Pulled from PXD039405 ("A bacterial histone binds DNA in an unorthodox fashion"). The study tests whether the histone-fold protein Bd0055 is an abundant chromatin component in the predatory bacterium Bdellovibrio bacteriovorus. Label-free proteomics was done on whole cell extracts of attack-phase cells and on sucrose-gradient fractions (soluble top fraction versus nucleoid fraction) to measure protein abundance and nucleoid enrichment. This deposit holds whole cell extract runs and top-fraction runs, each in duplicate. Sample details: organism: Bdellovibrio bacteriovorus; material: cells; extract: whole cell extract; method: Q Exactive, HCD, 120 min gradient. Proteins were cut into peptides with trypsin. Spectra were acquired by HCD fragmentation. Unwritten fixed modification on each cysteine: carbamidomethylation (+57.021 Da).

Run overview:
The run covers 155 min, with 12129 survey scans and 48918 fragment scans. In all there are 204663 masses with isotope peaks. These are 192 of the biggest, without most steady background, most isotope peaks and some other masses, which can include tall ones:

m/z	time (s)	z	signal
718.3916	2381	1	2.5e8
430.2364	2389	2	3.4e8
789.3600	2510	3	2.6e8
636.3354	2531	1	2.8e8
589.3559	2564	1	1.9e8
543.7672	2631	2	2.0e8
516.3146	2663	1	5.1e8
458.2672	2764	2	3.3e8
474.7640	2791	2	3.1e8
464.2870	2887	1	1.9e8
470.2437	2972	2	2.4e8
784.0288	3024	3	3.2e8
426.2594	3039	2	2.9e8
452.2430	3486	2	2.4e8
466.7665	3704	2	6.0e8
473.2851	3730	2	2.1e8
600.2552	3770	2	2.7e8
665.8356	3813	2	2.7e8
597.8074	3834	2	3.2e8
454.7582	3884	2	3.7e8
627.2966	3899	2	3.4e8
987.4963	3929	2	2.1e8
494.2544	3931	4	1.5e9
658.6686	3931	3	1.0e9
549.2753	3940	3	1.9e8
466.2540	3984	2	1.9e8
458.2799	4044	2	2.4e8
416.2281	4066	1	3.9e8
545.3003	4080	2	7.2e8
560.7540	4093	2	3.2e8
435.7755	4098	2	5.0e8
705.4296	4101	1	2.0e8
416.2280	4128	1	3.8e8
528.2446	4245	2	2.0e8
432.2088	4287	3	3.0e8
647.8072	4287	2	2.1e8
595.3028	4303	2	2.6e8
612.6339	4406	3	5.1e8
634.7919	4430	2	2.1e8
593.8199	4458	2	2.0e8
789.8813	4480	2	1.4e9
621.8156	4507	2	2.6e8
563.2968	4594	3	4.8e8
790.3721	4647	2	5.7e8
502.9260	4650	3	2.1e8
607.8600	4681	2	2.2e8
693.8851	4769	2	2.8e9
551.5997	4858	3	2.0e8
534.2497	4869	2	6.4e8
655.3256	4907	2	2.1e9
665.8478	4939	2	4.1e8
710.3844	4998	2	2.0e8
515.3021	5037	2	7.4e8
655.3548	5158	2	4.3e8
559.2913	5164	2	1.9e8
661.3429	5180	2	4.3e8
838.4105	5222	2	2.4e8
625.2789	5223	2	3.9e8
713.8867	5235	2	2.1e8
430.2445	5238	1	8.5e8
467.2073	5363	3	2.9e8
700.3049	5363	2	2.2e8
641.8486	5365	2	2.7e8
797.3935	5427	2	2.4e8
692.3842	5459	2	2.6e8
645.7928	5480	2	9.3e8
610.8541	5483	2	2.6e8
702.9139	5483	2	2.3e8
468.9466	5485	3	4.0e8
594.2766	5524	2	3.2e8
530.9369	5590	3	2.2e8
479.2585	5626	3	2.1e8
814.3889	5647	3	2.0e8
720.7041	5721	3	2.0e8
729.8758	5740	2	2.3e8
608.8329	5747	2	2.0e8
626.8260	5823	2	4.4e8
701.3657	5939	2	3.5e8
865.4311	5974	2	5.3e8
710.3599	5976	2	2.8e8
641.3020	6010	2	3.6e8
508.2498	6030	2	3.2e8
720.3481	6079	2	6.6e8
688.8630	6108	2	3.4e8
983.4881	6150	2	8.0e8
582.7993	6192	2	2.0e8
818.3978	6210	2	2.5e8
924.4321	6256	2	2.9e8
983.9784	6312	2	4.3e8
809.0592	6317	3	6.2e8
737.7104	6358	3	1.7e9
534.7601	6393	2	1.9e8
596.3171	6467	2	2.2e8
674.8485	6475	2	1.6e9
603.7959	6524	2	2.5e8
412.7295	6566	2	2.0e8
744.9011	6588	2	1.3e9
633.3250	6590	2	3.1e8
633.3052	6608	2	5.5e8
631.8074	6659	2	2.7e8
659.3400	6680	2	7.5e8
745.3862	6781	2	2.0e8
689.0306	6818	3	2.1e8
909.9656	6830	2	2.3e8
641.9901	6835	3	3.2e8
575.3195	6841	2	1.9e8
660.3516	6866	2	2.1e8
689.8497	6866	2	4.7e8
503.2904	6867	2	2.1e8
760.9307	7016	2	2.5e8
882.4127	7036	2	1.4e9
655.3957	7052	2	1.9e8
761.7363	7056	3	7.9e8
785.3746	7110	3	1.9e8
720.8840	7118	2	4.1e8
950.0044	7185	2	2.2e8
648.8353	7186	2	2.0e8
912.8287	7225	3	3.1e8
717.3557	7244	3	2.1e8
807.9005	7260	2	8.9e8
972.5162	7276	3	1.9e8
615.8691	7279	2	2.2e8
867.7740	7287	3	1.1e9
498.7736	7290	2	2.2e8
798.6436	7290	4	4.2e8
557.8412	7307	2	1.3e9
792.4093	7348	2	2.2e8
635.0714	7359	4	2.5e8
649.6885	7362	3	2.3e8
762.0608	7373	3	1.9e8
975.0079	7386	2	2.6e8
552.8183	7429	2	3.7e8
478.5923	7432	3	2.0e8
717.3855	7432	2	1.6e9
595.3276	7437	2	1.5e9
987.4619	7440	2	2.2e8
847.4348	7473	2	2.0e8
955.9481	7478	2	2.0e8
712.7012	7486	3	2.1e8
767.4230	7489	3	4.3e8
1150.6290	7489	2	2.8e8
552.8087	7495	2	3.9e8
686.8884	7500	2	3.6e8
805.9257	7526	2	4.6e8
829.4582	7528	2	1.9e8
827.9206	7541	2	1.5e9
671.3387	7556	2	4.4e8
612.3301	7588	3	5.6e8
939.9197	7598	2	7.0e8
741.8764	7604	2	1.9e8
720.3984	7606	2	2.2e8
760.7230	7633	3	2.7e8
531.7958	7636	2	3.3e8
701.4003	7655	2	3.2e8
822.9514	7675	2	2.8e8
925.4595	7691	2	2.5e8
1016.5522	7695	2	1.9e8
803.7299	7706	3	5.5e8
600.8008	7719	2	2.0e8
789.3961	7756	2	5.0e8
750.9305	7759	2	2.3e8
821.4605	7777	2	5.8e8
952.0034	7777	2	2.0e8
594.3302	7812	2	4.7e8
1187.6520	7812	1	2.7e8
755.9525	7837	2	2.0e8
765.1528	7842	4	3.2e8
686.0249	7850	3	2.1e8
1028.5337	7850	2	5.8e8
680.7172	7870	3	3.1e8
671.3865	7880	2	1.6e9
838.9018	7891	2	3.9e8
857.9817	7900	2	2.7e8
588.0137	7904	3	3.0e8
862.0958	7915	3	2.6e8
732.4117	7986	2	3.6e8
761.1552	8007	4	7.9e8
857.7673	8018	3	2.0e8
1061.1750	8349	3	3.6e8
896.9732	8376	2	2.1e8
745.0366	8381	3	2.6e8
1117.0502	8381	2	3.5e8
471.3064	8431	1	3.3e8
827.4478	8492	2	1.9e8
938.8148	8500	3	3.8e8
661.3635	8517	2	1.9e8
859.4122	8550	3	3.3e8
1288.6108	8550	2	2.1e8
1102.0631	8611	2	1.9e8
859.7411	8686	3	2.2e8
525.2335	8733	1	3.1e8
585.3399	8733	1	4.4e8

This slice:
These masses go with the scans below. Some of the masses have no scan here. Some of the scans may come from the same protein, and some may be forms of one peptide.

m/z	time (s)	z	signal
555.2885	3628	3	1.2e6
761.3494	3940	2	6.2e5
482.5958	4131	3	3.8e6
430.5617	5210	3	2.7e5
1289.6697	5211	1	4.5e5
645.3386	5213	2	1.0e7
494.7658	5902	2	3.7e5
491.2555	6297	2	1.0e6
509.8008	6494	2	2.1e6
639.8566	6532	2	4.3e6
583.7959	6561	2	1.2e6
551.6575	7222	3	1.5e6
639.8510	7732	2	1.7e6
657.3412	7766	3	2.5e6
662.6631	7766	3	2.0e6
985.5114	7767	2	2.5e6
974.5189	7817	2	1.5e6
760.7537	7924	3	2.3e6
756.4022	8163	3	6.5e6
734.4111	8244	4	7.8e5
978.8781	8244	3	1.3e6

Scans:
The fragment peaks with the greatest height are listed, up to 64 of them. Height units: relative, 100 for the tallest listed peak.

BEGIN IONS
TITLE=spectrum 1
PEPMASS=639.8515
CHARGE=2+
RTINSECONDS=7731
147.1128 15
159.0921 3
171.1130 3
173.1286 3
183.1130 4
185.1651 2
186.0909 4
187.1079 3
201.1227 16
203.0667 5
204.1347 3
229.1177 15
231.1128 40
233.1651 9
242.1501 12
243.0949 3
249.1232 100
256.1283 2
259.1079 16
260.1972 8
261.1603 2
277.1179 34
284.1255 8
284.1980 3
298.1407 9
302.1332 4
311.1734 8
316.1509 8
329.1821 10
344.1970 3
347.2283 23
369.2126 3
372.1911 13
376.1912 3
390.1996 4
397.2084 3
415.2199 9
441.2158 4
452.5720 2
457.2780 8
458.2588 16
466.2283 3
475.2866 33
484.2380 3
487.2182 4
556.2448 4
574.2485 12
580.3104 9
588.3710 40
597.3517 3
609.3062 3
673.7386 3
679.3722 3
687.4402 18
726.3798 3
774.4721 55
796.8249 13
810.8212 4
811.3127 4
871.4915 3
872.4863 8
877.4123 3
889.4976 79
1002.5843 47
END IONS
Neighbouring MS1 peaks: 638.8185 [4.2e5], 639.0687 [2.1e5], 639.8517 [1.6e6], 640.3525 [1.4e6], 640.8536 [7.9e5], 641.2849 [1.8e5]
Fragment matches: 249.1232 [a2], 889.4976 [y8], 774.4721 [y7], 1002.5843 [y9], 588.3710 [y5], 277.1179 [b2], 475.2866 [y4], 347.2283 [y3], 687.4402 [y6], 201.1227 [internal SI], 259.1079 [b2-H2O], 458.2588 [y4-NH3], 147.1128 [y1], 229.1177 [internal LD], 372.1911 [b3-H2O], 574.2485 [b5-H2O], 242.1501 [internal IQ], 329.1821 [internal IQS], 298.1407 [internal LDS-H2O], 233.1651 [internal FL-CO], 415.2199 [internal LDSV], 316.1509 [internal LDS], 284.1255 [internal DSV-H2O], 457.2780 [y4-H2O], 311.1734 [internal IQS-H2O], 260.1972 [y2], 203.0667 [internal DS], 183.1130 [internal SI-H2O], 302.1332 [internal DSV], 487.2182 [b4-H2O], 390.1996 [b3], 871.4915 [y8-H2O], 187.1079 [internal SV], 173.1286 [internal SI-CO], 261.1603 [internal FL]
Interpretation: EFLDSVIQSIK (confidence 99%)
Source protein: Sensory/regulatory protein RpfC (Bd0596, Q6MQ84)

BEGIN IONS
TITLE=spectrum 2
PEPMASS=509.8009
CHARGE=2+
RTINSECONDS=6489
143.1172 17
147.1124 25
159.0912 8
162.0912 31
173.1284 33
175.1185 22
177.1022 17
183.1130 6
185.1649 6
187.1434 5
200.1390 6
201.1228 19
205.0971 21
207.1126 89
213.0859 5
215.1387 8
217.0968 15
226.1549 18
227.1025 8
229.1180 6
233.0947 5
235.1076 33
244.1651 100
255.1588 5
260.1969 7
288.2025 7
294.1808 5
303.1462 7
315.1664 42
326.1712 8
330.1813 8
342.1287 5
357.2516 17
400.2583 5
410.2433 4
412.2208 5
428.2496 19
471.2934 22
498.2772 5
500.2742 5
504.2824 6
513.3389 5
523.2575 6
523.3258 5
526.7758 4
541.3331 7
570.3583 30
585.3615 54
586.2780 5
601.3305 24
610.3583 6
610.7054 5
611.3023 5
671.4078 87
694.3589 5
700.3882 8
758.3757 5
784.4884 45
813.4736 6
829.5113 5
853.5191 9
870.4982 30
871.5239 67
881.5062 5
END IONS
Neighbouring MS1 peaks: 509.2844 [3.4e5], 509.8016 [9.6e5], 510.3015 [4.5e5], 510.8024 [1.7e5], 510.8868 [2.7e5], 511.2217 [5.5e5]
Fragment matches: 244.1651 [y2], 207.1126 [a2], 671.4078 [y6], 871.5239 [y8], 784.4884 [y7], 315.1664 [internal TVN], 235.1076 [b2], 173.1284 [internal SL-CO], 570.3583 [y5], 147.1124 [y1], 471.2934 [y4], 201.1228 [internal SL], 428.2496 [internal LTVN], 226.1549 [y2-H2O], 357.2516 [y3], 217.0968 [b2-H2O], 853.5191 [y8-H2O], 215.1387 [internal LT], 330.1813 [b3-H2O], 183.1130 [internal SL-H2O], 187.1434 [internal LT-CO]
Interpretation: FSLTVNLPK (confidence 99%)
Source protein: Sensory/regulatory protein RpfC (Bd0596, Q6MQ84)
Probably co-isolated: FGLDPEVLK/2 at m/z 509.28, with 205.0971 [b2], 260.1969 [y2], 585.3615 [y5], 700.3882 [y6], 758.3757 [b7], 813.4736 [y7], 870.4982 [y8]

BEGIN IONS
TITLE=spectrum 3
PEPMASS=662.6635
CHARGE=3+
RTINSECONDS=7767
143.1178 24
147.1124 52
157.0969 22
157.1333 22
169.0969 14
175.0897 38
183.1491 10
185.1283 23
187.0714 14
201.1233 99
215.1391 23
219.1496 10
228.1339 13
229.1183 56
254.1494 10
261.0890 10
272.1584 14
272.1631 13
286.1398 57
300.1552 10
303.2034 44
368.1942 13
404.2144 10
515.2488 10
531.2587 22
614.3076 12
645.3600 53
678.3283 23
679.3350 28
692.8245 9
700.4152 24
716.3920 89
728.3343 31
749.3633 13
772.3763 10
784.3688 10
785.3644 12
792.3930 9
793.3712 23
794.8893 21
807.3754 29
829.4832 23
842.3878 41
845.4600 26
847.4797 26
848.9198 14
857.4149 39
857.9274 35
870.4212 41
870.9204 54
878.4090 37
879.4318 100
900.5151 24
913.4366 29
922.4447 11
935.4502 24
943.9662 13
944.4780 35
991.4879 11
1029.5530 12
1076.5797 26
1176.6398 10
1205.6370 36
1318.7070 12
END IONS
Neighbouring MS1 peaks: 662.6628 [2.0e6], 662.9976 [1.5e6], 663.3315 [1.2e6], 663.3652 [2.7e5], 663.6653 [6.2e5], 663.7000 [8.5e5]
Fragment matches: 879.4318 [y16++], 201.1233 [a2], 286.1398 [b3], 229.1183 [b2], 870.9204 [y16-NH3++], 147.1124 [y1], 303.2034 [y3], 870.4212 [y16-H2O++], 679.3350 [y12++], 935.4502 [y17-NH3++], 272.1584 [internal GIT], 943.9662 [y17++], 785.3644 [y14-H2O++], 300.1552 [internal EGI], 254.1494 [internal GIT-H2O]
Interpretation: VEGITEQFVTLEIADGVK with a calcium ion in place of two protons (+37.947 Da); the site is not settled (confidence 25%)
Source protein: Sec translocon accessory complex subunit YajC (yajC, Q6MKZ1), if the peptide is right

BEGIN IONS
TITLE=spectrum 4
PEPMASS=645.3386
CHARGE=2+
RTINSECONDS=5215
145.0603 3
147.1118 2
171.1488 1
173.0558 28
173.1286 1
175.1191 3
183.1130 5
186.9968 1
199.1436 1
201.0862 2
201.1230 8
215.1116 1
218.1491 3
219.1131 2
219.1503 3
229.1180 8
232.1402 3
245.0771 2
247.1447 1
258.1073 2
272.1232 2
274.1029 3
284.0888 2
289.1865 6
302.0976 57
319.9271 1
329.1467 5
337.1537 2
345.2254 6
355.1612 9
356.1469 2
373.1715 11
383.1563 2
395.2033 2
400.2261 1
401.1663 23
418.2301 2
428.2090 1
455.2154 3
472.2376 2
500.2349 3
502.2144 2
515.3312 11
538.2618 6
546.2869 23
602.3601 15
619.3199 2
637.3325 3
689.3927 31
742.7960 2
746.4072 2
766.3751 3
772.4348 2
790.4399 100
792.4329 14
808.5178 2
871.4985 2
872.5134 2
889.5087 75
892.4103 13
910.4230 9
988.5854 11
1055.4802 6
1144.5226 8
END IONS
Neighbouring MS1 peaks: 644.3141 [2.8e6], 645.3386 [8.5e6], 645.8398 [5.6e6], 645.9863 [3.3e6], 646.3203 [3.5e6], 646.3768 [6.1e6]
Fragment matches: 790.4399 [y8], 889.5087 [y9], 302.0976 [b3], 689.3927 [y7], 173.0558 [b2], 401.1663 [b4], 602.3601 [y6], 515.3312 [y5], 988.5854 [y10], 373.1715 [a4], 229.1180 [internal EV], 201.1230 [internal VT], 345.2254 [y3], 183.1130 [internal VT-H2O], 232.1402 [y2], 175.1191 [y1], 500.2349 [b5], 274.1029 [a3], 145.0603 [a2], 772.4348 [y8-H2O], 284.0888 [b3-H2O], 245.0771 [internal DE], 472.2376 [a5], 871.4985 [y9-H2O], 383.1563 [b4-H2O], 199.1436 [internal VV], 171.1488 [internal VV-CO], 215.1116 [y2-NH3], 173.1286 [internal VT-CO]
Interpretation: GDEVVTSSGILGR (confidence 99%)
Source protein: Sec translocon accessory complex subunit YajC (yajC, Q6MKZ1)
Probably co-isolated: AIDHTVEGSYAFVGAEAAK/3 at m/z 645.99, with 147.1118 [y1], 218.1491 [y2], 289.1865 [y3], 418.2301 [y4], 538.2618 [b5], 546.2869 [y6], 637.3325 [b6], 766.3751 [b7], 910.4230 [b9], 1144.5226 [b11]

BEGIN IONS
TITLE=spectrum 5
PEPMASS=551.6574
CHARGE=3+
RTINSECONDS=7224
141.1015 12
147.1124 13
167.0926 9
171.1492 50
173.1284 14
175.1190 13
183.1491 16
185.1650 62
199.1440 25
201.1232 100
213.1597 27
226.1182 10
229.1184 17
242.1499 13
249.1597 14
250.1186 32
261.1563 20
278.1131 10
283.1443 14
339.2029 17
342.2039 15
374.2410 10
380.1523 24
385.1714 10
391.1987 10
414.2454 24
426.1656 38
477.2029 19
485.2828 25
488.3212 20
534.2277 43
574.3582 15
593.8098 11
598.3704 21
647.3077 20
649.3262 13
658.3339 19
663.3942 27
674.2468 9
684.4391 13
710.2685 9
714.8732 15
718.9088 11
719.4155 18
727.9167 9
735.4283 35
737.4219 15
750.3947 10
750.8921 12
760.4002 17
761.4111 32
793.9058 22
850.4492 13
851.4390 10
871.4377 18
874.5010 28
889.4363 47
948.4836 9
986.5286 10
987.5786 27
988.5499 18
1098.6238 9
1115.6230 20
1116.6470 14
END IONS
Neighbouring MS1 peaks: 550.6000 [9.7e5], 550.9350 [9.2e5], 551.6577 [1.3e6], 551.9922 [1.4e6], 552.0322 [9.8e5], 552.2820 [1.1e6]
Fragment matches: 171.1492 [a2], 761.4111 [y6], 874.5010 [y7], 663.3942 [y11++], 987.5786 [y8], 199.1440 [b2], 485.2828 [y8-H2O++], 1115.6230 [y9], 719.4155 [y12-H2O++ isotope], 339.2029 [internal PIQ], 147.1124 [y1], 718.9088 [y12-H2O++], 727.9167 [y12++], 1098.6238 [y9-NH3]
Interpretation: VVEPIQLLTDRLEK (confidence 99%)
Source protein: Sensory/regulatory protein RpfC (Bd0596, Q6MQ84)

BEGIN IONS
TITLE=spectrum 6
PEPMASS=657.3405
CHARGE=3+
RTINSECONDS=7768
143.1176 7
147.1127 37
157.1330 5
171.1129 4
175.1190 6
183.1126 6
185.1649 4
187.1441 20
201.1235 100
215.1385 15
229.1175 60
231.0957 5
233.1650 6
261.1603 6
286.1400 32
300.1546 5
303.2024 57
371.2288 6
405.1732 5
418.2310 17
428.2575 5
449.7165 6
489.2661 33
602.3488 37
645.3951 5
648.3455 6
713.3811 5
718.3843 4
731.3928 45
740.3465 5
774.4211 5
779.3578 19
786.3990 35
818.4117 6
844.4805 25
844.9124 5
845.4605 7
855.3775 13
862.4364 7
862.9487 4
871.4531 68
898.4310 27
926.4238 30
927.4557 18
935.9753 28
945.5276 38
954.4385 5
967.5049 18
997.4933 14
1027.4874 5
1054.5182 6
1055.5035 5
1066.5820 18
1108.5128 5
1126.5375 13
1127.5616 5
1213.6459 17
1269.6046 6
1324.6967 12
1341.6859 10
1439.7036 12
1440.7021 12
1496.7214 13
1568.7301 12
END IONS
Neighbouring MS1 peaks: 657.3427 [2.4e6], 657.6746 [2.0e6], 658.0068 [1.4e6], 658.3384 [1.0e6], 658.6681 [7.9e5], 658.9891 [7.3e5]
Fragment matches: 201.1235 [a2], 871.4531 [y16++], 229.1175 [b2], 303.2024 [y3], 731.3928 [y7], 945.5276 [y9], 602.3488 [y6], 147.1127 [y1], 786.3990 [y14++], 489.2661 [y5], 286.1400 [b3], 926.4238 [b8], 935.9753 [y17++], 898.4310 [a8], 844.4805 [y8], 187.1441 [internal IT-CO], 779.3578 [b7], 927.4557 [y17-NH3++], 418.2310 [y4], 215.1385 [internal IT], 1126.5375 [b10], 143.1176 [internal GI-CO], 300.1546 [internal EGI], 713.3811 [y7-H2O], 171.1129 [internal GI]
Interpretation: VEGITEQFVTLEIADGVK with a sodium ion in place of a proton (+21.982 Da); the site is not settled (confidence 90%)
Source protein: Sec translocon accessory complex subunit YajC (yajC, Q6MKZ1)

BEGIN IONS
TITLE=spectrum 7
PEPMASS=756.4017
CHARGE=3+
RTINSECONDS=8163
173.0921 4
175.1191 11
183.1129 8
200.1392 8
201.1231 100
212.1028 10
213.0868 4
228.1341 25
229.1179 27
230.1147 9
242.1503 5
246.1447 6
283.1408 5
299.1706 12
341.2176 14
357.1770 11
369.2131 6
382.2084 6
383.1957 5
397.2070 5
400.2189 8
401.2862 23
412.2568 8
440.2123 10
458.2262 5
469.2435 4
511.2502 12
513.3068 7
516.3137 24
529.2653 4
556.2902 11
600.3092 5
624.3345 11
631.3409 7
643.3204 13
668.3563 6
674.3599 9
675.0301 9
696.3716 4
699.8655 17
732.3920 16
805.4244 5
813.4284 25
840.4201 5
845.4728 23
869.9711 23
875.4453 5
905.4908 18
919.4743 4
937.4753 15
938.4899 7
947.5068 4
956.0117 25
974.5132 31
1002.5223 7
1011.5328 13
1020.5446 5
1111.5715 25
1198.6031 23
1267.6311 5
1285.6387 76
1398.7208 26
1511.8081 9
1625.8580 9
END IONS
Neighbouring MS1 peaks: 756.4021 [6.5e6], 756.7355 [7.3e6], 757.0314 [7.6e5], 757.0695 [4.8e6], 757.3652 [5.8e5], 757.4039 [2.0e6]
Fragment matches: 201.1231 [a2], 1285.6387 [y11], 974.5132 [y8], 229.1179 [b2], 1398.7208 [y12], 1111.5715 [y9], 956.0117 [y17++], 813.4284 [y14++], 228.1341 [internal IN], 516.3137 [y4], 1198.6031 [y10], 869.9711 [y15++], 401.2862 [y3], 845.4728 [y7], 905.4908 [y16++], 699.8655 [y12++], 732.3920 [y6], 341.2176 [internal INL], 643.3204 [y11++], 1011.5328 [y18-NH3++], 511.2502 [b5-H2O], 299.1706 [internal AIN], 175.1191 [y1], 556.2902 [y9++], 357.1770 [b3], 624.3345 [b6-H2O], 212.1028 [internal QT-H2O], 440.2123 [b4-H2O], 1511.8081 [y13], 230.1147 [internal QT], 1625.8580 [y14], 200.1392 [internal IN-CO], 412.2568 [internal AINL], 400.2189 [internal TAIN], 631.3409 [y5], 1267.6311 [y11-H2O], 458.2262 [b4], 242.1503 [internal LQ], 529.2653 [b5], 947.5068 [y17-NH3++], 173.0921 [internal TA]
Interpretation: DLQTAINLISSHELTDDLLR (confidence 99%)
Source protein: Sensory/regulatory protein RpfC (Bd0596, Q6MQ84)

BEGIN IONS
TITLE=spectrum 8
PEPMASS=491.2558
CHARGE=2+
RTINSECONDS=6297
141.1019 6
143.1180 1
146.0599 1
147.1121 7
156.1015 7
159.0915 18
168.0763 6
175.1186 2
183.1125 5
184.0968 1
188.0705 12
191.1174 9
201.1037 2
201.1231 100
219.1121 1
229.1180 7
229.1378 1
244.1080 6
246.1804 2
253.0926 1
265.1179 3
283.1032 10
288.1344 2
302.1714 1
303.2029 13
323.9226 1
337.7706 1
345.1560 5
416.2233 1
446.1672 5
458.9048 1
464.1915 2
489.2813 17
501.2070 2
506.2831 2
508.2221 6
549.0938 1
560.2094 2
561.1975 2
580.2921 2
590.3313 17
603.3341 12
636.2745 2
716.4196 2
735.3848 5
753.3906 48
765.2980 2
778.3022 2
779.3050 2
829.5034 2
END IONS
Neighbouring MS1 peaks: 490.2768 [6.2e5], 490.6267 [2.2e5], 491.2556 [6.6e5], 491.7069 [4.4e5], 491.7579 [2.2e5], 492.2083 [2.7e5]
Fragment matches: 201.1231 [a2], 753.3906 [y6], 159.0915 [Imm-W], 489.2813 [y4], 590.3313 [y5], 303.2029 [y3], 229.1180 [b2], 147.1121 [y1], 508.2221 [internal YTWG], 244.1080 [internal WG], 735.3848 [y6-H2O], 345.1560 [internal TWG], 265.1179 [internal YT], 288.1344 [internal TW], 246.1804 [y2]
Interpretation: DIYTWGVK (confidence 99%)
Source protein: Sensory/regulatory protein RpfC (Bd0596, Q6MQ84)

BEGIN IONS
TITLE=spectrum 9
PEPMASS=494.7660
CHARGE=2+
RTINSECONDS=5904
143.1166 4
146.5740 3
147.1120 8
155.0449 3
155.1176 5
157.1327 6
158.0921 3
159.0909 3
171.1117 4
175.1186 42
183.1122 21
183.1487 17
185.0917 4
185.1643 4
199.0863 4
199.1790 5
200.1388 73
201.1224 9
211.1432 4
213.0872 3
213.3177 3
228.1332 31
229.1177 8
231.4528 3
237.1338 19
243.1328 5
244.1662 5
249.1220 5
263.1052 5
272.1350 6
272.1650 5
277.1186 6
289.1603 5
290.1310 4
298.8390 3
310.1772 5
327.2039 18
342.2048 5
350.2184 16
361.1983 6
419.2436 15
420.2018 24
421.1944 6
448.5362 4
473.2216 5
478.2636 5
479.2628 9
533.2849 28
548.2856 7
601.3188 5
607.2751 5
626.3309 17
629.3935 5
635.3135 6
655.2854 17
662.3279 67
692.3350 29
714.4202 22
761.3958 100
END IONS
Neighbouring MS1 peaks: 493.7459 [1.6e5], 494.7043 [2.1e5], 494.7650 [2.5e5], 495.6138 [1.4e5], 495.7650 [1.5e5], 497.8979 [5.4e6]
Fragment matches: 761.3958 [y7], 200.1388 [a2], 662.3279 [y6], 175.1186 [y1], 228.1332 [b2], 533.2849 [y5], 420.2018 [y4], 327.2039 [b3], 201.1224 [internal VE-CO], 229.1177 [internal VE], 272.1350 [y3-NH3], 289.1603 [y3], 243.1328 [internal EL], 310.1772 [b3-NH3], 158.0921 [y1-NH3]
Interpretation: NLVELMGGR (confidence 99%)
Source protein: Sensory/regulatory protein RpfC (Bd0596, Q6MQ84)

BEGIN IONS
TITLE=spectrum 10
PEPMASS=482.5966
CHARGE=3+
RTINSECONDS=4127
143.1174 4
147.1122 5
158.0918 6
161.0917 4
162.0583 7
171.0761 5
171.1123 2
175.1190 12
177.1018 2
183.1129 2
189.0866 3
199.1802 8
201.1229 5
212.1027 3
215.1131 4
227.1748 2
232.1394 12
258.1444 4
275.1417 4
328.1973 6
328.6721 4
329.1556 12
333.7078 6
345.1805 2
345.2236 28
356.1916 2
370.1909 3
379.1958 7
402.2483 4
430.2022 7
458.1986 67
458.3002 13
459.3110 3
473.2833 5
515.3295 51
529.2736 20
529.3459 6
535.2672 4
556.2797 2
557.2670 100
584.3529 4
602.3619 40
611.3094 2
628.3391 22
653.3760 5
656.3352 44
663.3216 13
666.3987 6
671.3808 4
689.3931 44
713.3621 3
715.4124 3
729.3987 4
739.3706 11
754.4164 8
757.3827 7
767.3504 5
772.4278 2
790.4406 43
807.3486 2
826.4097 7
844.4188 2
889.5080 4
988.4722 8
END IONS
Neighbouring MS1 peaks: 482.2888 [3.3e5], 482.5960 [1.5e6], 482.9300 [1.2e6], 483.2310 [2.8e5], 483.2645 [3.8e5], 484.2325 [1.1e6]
Relative to scan 4, the neutral mass is about 156.11 Da heavier. Recurring here: scan 4's y1, y2, y3, y5, y6, y7, y8 and y9. Shifted by that mass: that scan's b2 to 329.1556 (b3 here), b3 to 458.1986 (b4 here), b4 to 557.2670 (b5 here), b5 to 656.3352 (b6 here).
Fragment matches: 557.2670 [b5], 458.1986 [b4], 515.3295 [y5], 689.3931 [y7], 656.3352 [b6], 790.4406 [y8], 602.3619 [y6], 345.2236 [y3], 628.3391 [a6], 529.2736 [a5], 175.1190 [y1], 329.1556 [b3], 232.1394 [y2], 739.3706 [b7-H2O], 988.4722 [b10], 199.1802 [internal IL-CO], 826.4097 [b8-H2O], 430.2022 [a4], 379.1958 [b7++], 757.3827 [b7], 158.0918 [y1-NH3], 328.1973 [y3-NH3], 171.0761 [internal TS-H2O], 201.1229 [internal VT], 258.1444 [internal SGI], 161.0917 [internal TS-CO], 215.1131 [y2-NH3], 584.3529 [y6-H2O], 328.6721 [b6++], 889.5080 [y9], 671.3808 [y7-H2O], 143.1174 [internal GI-CO], 189.0866 [internal TS], 370.1909 [b7-H2O++], 171.1123 [internal GI], 183.1129 [internal VT-H2O], 844.4188 [b8], 772.4278 [y8-H2O], 227.1748 [internal IL]
Interpretation: RGDEVVTSSGILGR (confidence 99%)
Source protein: Sec translocon accessory complex subunit YajC (yajC, Q6MKZ1)

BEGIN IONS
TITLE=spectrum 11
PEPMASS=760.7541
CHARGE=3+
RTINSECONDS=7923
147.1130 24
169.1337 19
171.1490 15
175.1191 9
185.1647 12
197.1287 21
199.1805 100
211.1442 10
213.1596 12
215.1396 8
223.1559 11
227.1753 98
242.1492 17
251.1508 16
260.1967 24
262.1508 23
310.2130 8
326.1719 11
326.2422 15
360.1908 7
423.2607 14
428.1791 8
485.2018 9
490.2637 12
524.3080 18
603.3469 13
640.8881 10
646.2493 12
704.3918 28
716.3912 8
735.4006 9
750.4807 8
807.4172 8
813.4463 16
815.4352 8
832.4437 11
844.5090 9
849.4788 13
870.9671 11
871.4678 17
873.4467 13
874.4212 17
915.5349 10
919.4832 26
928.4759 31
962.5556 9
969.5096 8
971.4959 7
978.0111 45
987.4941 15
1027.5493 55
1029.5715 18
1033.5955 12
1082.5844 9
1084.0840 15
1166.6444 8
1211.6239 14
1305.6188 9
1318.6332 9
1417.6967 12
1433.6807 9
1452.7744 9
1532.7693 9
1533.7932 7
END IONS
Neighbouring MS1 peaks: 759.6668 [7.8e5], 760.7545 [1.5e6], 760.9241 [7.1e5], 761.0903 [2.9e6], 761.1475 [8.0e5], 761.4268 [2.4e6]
Fragment matches: 199.1805 [a2], 227.1753 [b2], 1027.5493 [y17++], 978.0111 [y16++], 928.4759 [y15++], 147.1130 [y1], 260.1967 [y2], 197.1287 [internal LT-H2O], 524.3080 [y4], 871.4678 [y14++ isotope], 813.4463 [y13++], 326.2422 [b3], 1084.0840 [y18++], 423.2607 [y3], 213.1596 [internal LV], 1417.6967 [b12], 185.1647 [internal LV-CO], 870.9671 [y14++], 640.8881 [y10++], 215.1396 [internal LT], 750.4807 [y6]
Interpretation: ILVVDDTEDNRFLLLTYLK (confidence 99%)
Source protein: Sensory/regulatory protein RpfC (Bd0596, Q6MQ84)
Probably co-isolated: IPVEAYILQFAEK/2 at m/z 760.92, with 211.1442 [b2], 310.2130 [b3], 735.4006 [y6], 1082.5844 [y9], 1211.6239 [y10]

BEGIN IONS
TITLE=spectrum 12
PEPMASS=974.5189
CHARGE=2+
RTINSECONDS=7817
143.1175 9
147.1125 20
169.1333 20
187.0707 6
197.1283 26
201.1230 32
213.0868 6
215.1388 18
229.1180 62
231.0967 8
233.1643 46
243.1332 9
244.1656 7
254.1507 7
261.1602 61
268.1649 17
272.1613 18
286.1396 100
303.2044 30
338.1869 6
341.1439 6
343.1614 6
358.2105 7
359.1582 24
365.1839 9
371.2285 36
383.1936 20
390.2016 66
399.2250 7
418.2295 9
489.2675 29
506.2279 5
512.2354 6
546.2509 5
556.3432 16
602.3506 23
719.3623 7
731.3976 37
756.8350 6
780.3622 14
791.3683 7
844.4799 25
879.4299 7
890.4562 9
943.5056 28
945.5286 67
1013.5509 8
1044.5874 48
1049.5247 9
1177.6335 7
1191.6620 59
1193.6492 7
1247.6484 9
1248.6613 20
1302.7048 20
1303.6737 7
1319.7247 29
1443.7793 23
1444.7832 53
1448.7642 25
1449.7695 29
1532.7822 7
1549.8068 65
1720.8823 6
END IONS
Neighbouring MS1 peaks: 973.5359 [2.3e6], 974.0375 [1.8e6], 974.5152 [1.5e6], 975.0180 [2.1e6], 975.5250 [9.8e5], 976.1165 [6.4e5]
Relative to scan 6, the neutral mass is about 21.98 Da lighter. Recurring here: that scan's y1, y3, y4, y5, y6, y7, y8 and y9.
Fragment matches: 286.1396 [b3], 945.5286 [y9], 1549.8068 [y14], 229.1180 [b2], 1191.6620 [y11], 1044.5874 [y10], 731.3976 [y7], 371.2285 [a4], 201.1230 [a2], 303.2044 [y3], 1319.7247 [y12], 489.2675 [y5], 1449.7695 [y13 isotope], 197.1283 [internal IT-H2O], 1448.7642 [y13], 844.4799 [y8], 359.1582 [internal TEQ], 602.3506 [y6], 147.1125 [y1], 1302.7048 [y12-NH3], 272.1613 [internal GIT], 215.1388 [internal IT], 418.2295 [y4], 243.1332 [internal LE], 231.0967 [internal TE], 399.2250 [b4], 254.1507 [internal GIT-H2O], 1532.7822 [y14-NH3], 187.0707 [internal EG], 213.0868 [internal TE-H2O], 341.1439 [internal TEQ-H2O], 343.1614 [internal ADGV], 506.2279 [internal TEQF]
Interpretation: VEGITEQFVTLEIADGVK (confidence 99%)
Source protein: Sec translocon accessory complex subunit YajC (yajC, Q6MKZ1)

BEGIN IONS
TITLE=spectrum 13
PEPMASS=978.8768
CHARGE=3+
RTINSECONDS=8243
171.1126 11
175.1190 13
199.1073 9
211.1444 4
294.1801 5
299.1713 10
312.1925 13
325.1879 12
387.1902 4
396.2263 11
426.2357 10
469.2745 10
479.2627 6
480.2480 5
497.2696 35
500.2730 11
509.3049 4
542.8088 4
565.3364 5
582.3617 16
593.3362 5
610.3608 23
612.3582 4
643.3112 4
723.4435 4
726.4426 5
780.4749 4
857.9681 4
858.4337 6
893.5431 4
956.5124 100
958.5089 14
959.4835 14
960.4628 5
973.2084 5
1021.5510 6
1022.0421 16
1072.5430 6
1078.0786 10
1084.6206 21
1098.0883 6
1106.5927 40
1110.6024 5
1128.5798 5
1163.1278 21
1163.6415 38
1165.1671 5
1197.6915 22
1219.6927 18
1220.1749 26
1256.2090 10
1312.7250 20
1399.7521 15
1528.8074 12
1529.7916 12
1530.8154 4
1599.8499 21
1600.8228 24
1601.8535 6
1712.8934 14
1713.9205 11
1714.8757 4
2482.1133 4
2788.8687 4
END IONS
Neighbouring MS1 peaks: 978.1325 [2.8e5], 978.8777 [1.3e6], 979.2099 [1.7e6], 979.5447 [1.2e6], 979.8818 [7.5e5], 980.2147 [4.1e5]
Fragment matches: 956.5124 [y8], 1106.5927 [y20++], 497.2696 [b5], 610.3608 [b6], 1197.6915 [y10], 1599.8499 [y14], 1084.6206 [y9], 1163.1278 [y21++], 1312.7250 [y11], 1219.6927 [y22++], 582.3617 [a6], 1399.7521 [y12], 1712.8934 [y15], 312.1925 [b3], 175.1190 [y1], 325.1879 [internal PLN], 1528.8074 [y13], 171.1126 [a2], 396.2263 [internal PLNA], 469.2745 [a5], 299.1713 [internal LNA], 426.2357 [b4], 1078.0786 [y19++], 199.1073 [b2], 479.2627 [b5-H2O], 1021.5510 [y18++], 1098.0883 [y20-NH3++], 593.3362 [b6-NH3], 480.2480 [b5-NH3], 973.2084 [prec-NH3+++], 294.1801 [b3-H2O], 509.3049 [internal PLNAI], 780.4749 [b8], 542.8088 [y9++], 723.4435 [b7], 387.1902 [internal GITD], 893.5431 [b9], 211.1444 [internal PL]
Interpretation: TPLNAIIGITDILAESDLKPEQSQLVR (confidence 99%)
Source protein: Sensory/regulatory protein RpfC (Bd0596, Q6MQ84)

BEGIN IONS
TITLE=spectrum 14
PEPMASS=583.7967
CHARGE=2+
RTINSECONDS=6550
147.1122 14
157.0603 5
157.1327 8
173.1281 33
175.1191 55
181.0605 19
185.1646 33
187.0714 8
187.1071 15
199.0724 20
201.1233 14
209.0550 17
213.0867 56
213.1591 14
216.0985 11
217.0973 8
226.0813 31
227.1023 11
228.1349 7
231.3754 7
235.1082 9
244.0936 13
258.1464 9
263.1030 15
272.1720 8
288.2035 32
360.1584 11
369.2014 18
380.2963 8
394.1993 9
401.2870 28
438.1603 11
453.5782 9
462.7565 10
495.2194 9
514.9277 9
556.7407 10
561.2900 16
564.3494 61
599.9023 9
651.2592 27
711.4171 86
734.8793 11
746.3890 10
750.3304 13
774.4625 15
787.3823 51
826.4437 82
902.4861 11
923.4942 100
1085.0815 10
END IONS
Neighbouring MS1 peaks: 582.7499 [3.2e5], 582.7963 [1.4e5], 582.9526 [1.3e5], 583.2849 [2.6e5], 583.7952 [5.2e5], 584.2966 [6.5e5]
Fragment matches: 923.4942 [y7], 711.4171 [y5], 826.4437 [y6], 564.3494 [y4], 213.0867 [internal PD], 175.1191 [y1], 288.2035 [y2], 226.0813 [b2-H2O], 401.2870 [y3], 263.1030 [internal DF], 244.0936 [b2], 438.1603 [b4-H2O], 216.0985 [a2], 235.1082 [internal DF-CO]
Interpretation: ENPDFYILR (confidence 99%)
Source protein: SHSP domain-containing protein (Bd1268, Q6MNI6)

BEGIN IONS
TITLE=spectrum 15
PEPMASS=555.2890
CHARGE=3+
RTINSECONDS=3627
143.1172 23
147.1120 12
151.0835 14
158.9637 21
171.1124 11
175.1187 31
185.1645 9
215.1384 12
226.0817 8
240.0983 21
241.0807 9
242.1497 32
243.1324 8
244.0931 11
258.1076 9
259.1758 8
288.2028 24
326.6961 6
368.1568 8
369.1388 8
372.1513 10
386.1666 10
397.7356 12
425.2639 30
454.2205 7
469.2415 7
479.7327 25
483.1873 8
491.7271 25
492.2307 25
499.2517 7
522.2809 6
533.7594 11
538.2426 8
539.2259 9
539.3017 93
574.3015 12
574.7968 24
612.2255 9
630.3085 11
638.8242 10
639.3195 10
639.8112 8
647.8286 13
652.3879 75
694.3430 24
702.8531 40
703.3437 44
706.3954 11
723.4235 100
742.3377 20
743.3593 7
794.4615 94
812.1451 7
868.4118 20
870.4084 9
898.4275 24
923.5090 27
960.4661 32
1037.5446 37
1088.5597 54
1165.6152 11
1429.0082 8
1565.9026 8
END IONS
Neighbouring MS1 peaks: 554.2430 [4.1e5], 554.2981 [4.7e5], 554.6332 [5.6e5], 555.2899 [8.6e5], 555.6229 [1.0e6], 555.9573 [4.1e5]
Fragment matches: 723.4235 [y6], 794.4615 [y7], 539.3017 [y4], 652.3879 [y5], 703.3437 [y12-NH3++], 702.8531 [y12-H2O++], 1037.5446 [y9], 242.1497 [b3], 175.1187 [y1], 425.2639 [y3], 923.5090 [y8], 288.2028 [y2], 574.7968 [y10-NH3++], 143.1172 [internal GL-CO], 240.0983 [internal QE-H2O], 647.8286 [y11++], 574.3015 [y10-H2O++], 397.7356 [y7++], 706.3954 [y6-NH3], 1165.6152 [y10], 171.1124 [internal GL], 244.0931 [internal NE], 372.1513 [internal EQN], 639.3195 [y11-NH3++], 638.8242 [y11-H2O++], 386.1666 [internal QEQ], 258.1076 [internal QE], 368.1568 [internal QEQ-H2O], 226.0817 [internal NE-H2O], 499.2517 [b5], 522.2809 [y4-NH3], 326.6961 [y5++]
Interpretation: AGLQEQNEAAINHIR (confidence 99%)
Source protein: SHSP domain-containing protein (Bd1268, Q6MNI6)

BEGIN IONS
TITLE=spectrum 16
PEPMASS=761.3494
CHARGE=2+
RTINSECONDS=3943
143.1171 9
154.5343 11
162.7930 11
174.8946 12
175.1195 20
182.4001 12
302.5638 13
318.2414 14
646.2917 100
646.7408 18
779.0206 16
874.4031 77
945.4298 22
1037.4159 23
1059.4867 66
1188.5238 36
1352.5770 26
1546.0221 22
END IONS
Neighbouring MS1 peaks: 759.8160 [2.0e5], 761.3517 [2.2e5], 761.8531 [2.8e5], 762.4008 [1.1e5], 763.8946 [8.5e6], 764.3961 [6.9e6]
Fragment matches: 646.2917 [y5], 874.4031 [y7], 1059.4867 [y9], 1188.5238 [y10], 175.1195 [y1], 143.1171 [a2]
Interpretation: VAYENALDNQNDR (confidence 99%)
Source protein: SHSP domain-containing protein (Bd1268, Q6MNI6)

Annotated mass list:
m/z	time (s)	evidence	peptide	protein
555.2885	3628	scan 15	AGLQEQNEAAINHIR	SHSP domain-containing protein (Q6MNI6)
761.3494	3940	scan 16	VAYENALDNQNDR	SHSP domain-containing protein (Q6MNI6)
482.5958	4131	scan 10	RGDEVVTSSGILGR	yajC
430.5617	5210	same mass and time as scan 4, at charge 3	GDEVVTSSGILGR	yajC
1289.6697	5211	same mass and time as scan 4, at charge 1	GDEVVTSSGILGR	yajC
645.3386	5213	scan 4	GDEVVTSSGILGR	yajC
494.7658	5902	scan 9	NLVELMGGR	Sensory/regulatory protein RpfC (Q6MQ84)
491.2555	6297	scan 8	DIYTWGVK	Sensory/regulatory protein RpfC (Q6MQ84)
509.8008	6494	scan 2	FSLTVNLPK	Sensory/regulatory protein RpfC (Q6MQ84)
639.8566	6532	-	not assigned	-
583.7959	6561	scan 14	ENPDFYILR	SHSP domain-containing protein (Q6MNI6)
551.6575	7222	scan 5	VVEPIQLLTDRLEK	Sensory/regulatory protein RpfC (Q6MQ84)
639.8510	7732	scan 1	EFLDSVIQSIK	Sensory/regulatory protein RpfC (Q6MQ84)
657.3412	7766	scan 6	VEGITEQFVTLEIADGVK, carrying a sodium ion in place of a proton (+21.982 Da) at an undetermined site	yajC
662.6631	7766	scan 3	VEGITEQFVTLEIADGVK with a calcium ion in place of two protons (+37.947 Da) (unlocalised) (only a guess)	yajC, if the peptide is right
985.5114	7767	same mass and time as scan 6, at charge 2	VEGITEQFVTLEIADGVK with a sodium ion in place of a proton (+21.982 Da); the site is not settled	yajC
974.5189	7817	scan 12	VEGITEQFVTLEIADGVK	yajC
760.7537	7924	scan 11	ILVVDDTEDNRFLLLTYLK	Sensory/regulatory protein RpfC (Q6MQ84)
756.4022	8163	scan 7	DLQTAINLISSHELTDDLLR	Sensory/regulatory protein RpfC (Q6MQ84)
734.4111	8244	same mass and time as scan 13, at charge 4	TPLNAIIGITDILAESDLKPEQSQLVR	Sensory/regulatory protein RpfC (Q6MQ84)
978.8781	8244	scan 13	TPLNAIIGITDILAESDLKPEQSQLVR	Sensory/regulatory protein RpfC (Q6MQ84)

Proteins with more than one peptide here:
- Scans 1, 2, 5, 7, 8, 9, 11 and 13: 8 peptides of Sensory/regulatory protein RpfC (Bd0596, Q6MQ84). These scans cover residues 59-78, 139-146, 336-349, 389-399, 541-567, 625-633, 726-734 and 790-808 of its 909 residues.
- Scans 4, 6, 10 and 12: 3 peptides of Sec translocon accessory complex subunit YajC (yajC, Q6MKZ1). These scans cover residues 65-96 of its 117 residues. Scan 3 may belong here too.
- Scans 14, 15 and 16: 3 peptides of SHSP domain-containing protein (Bd1268, Q6MNI6). These scans cover residues 50-64, 259-271 and 332-340 of its 427 residues.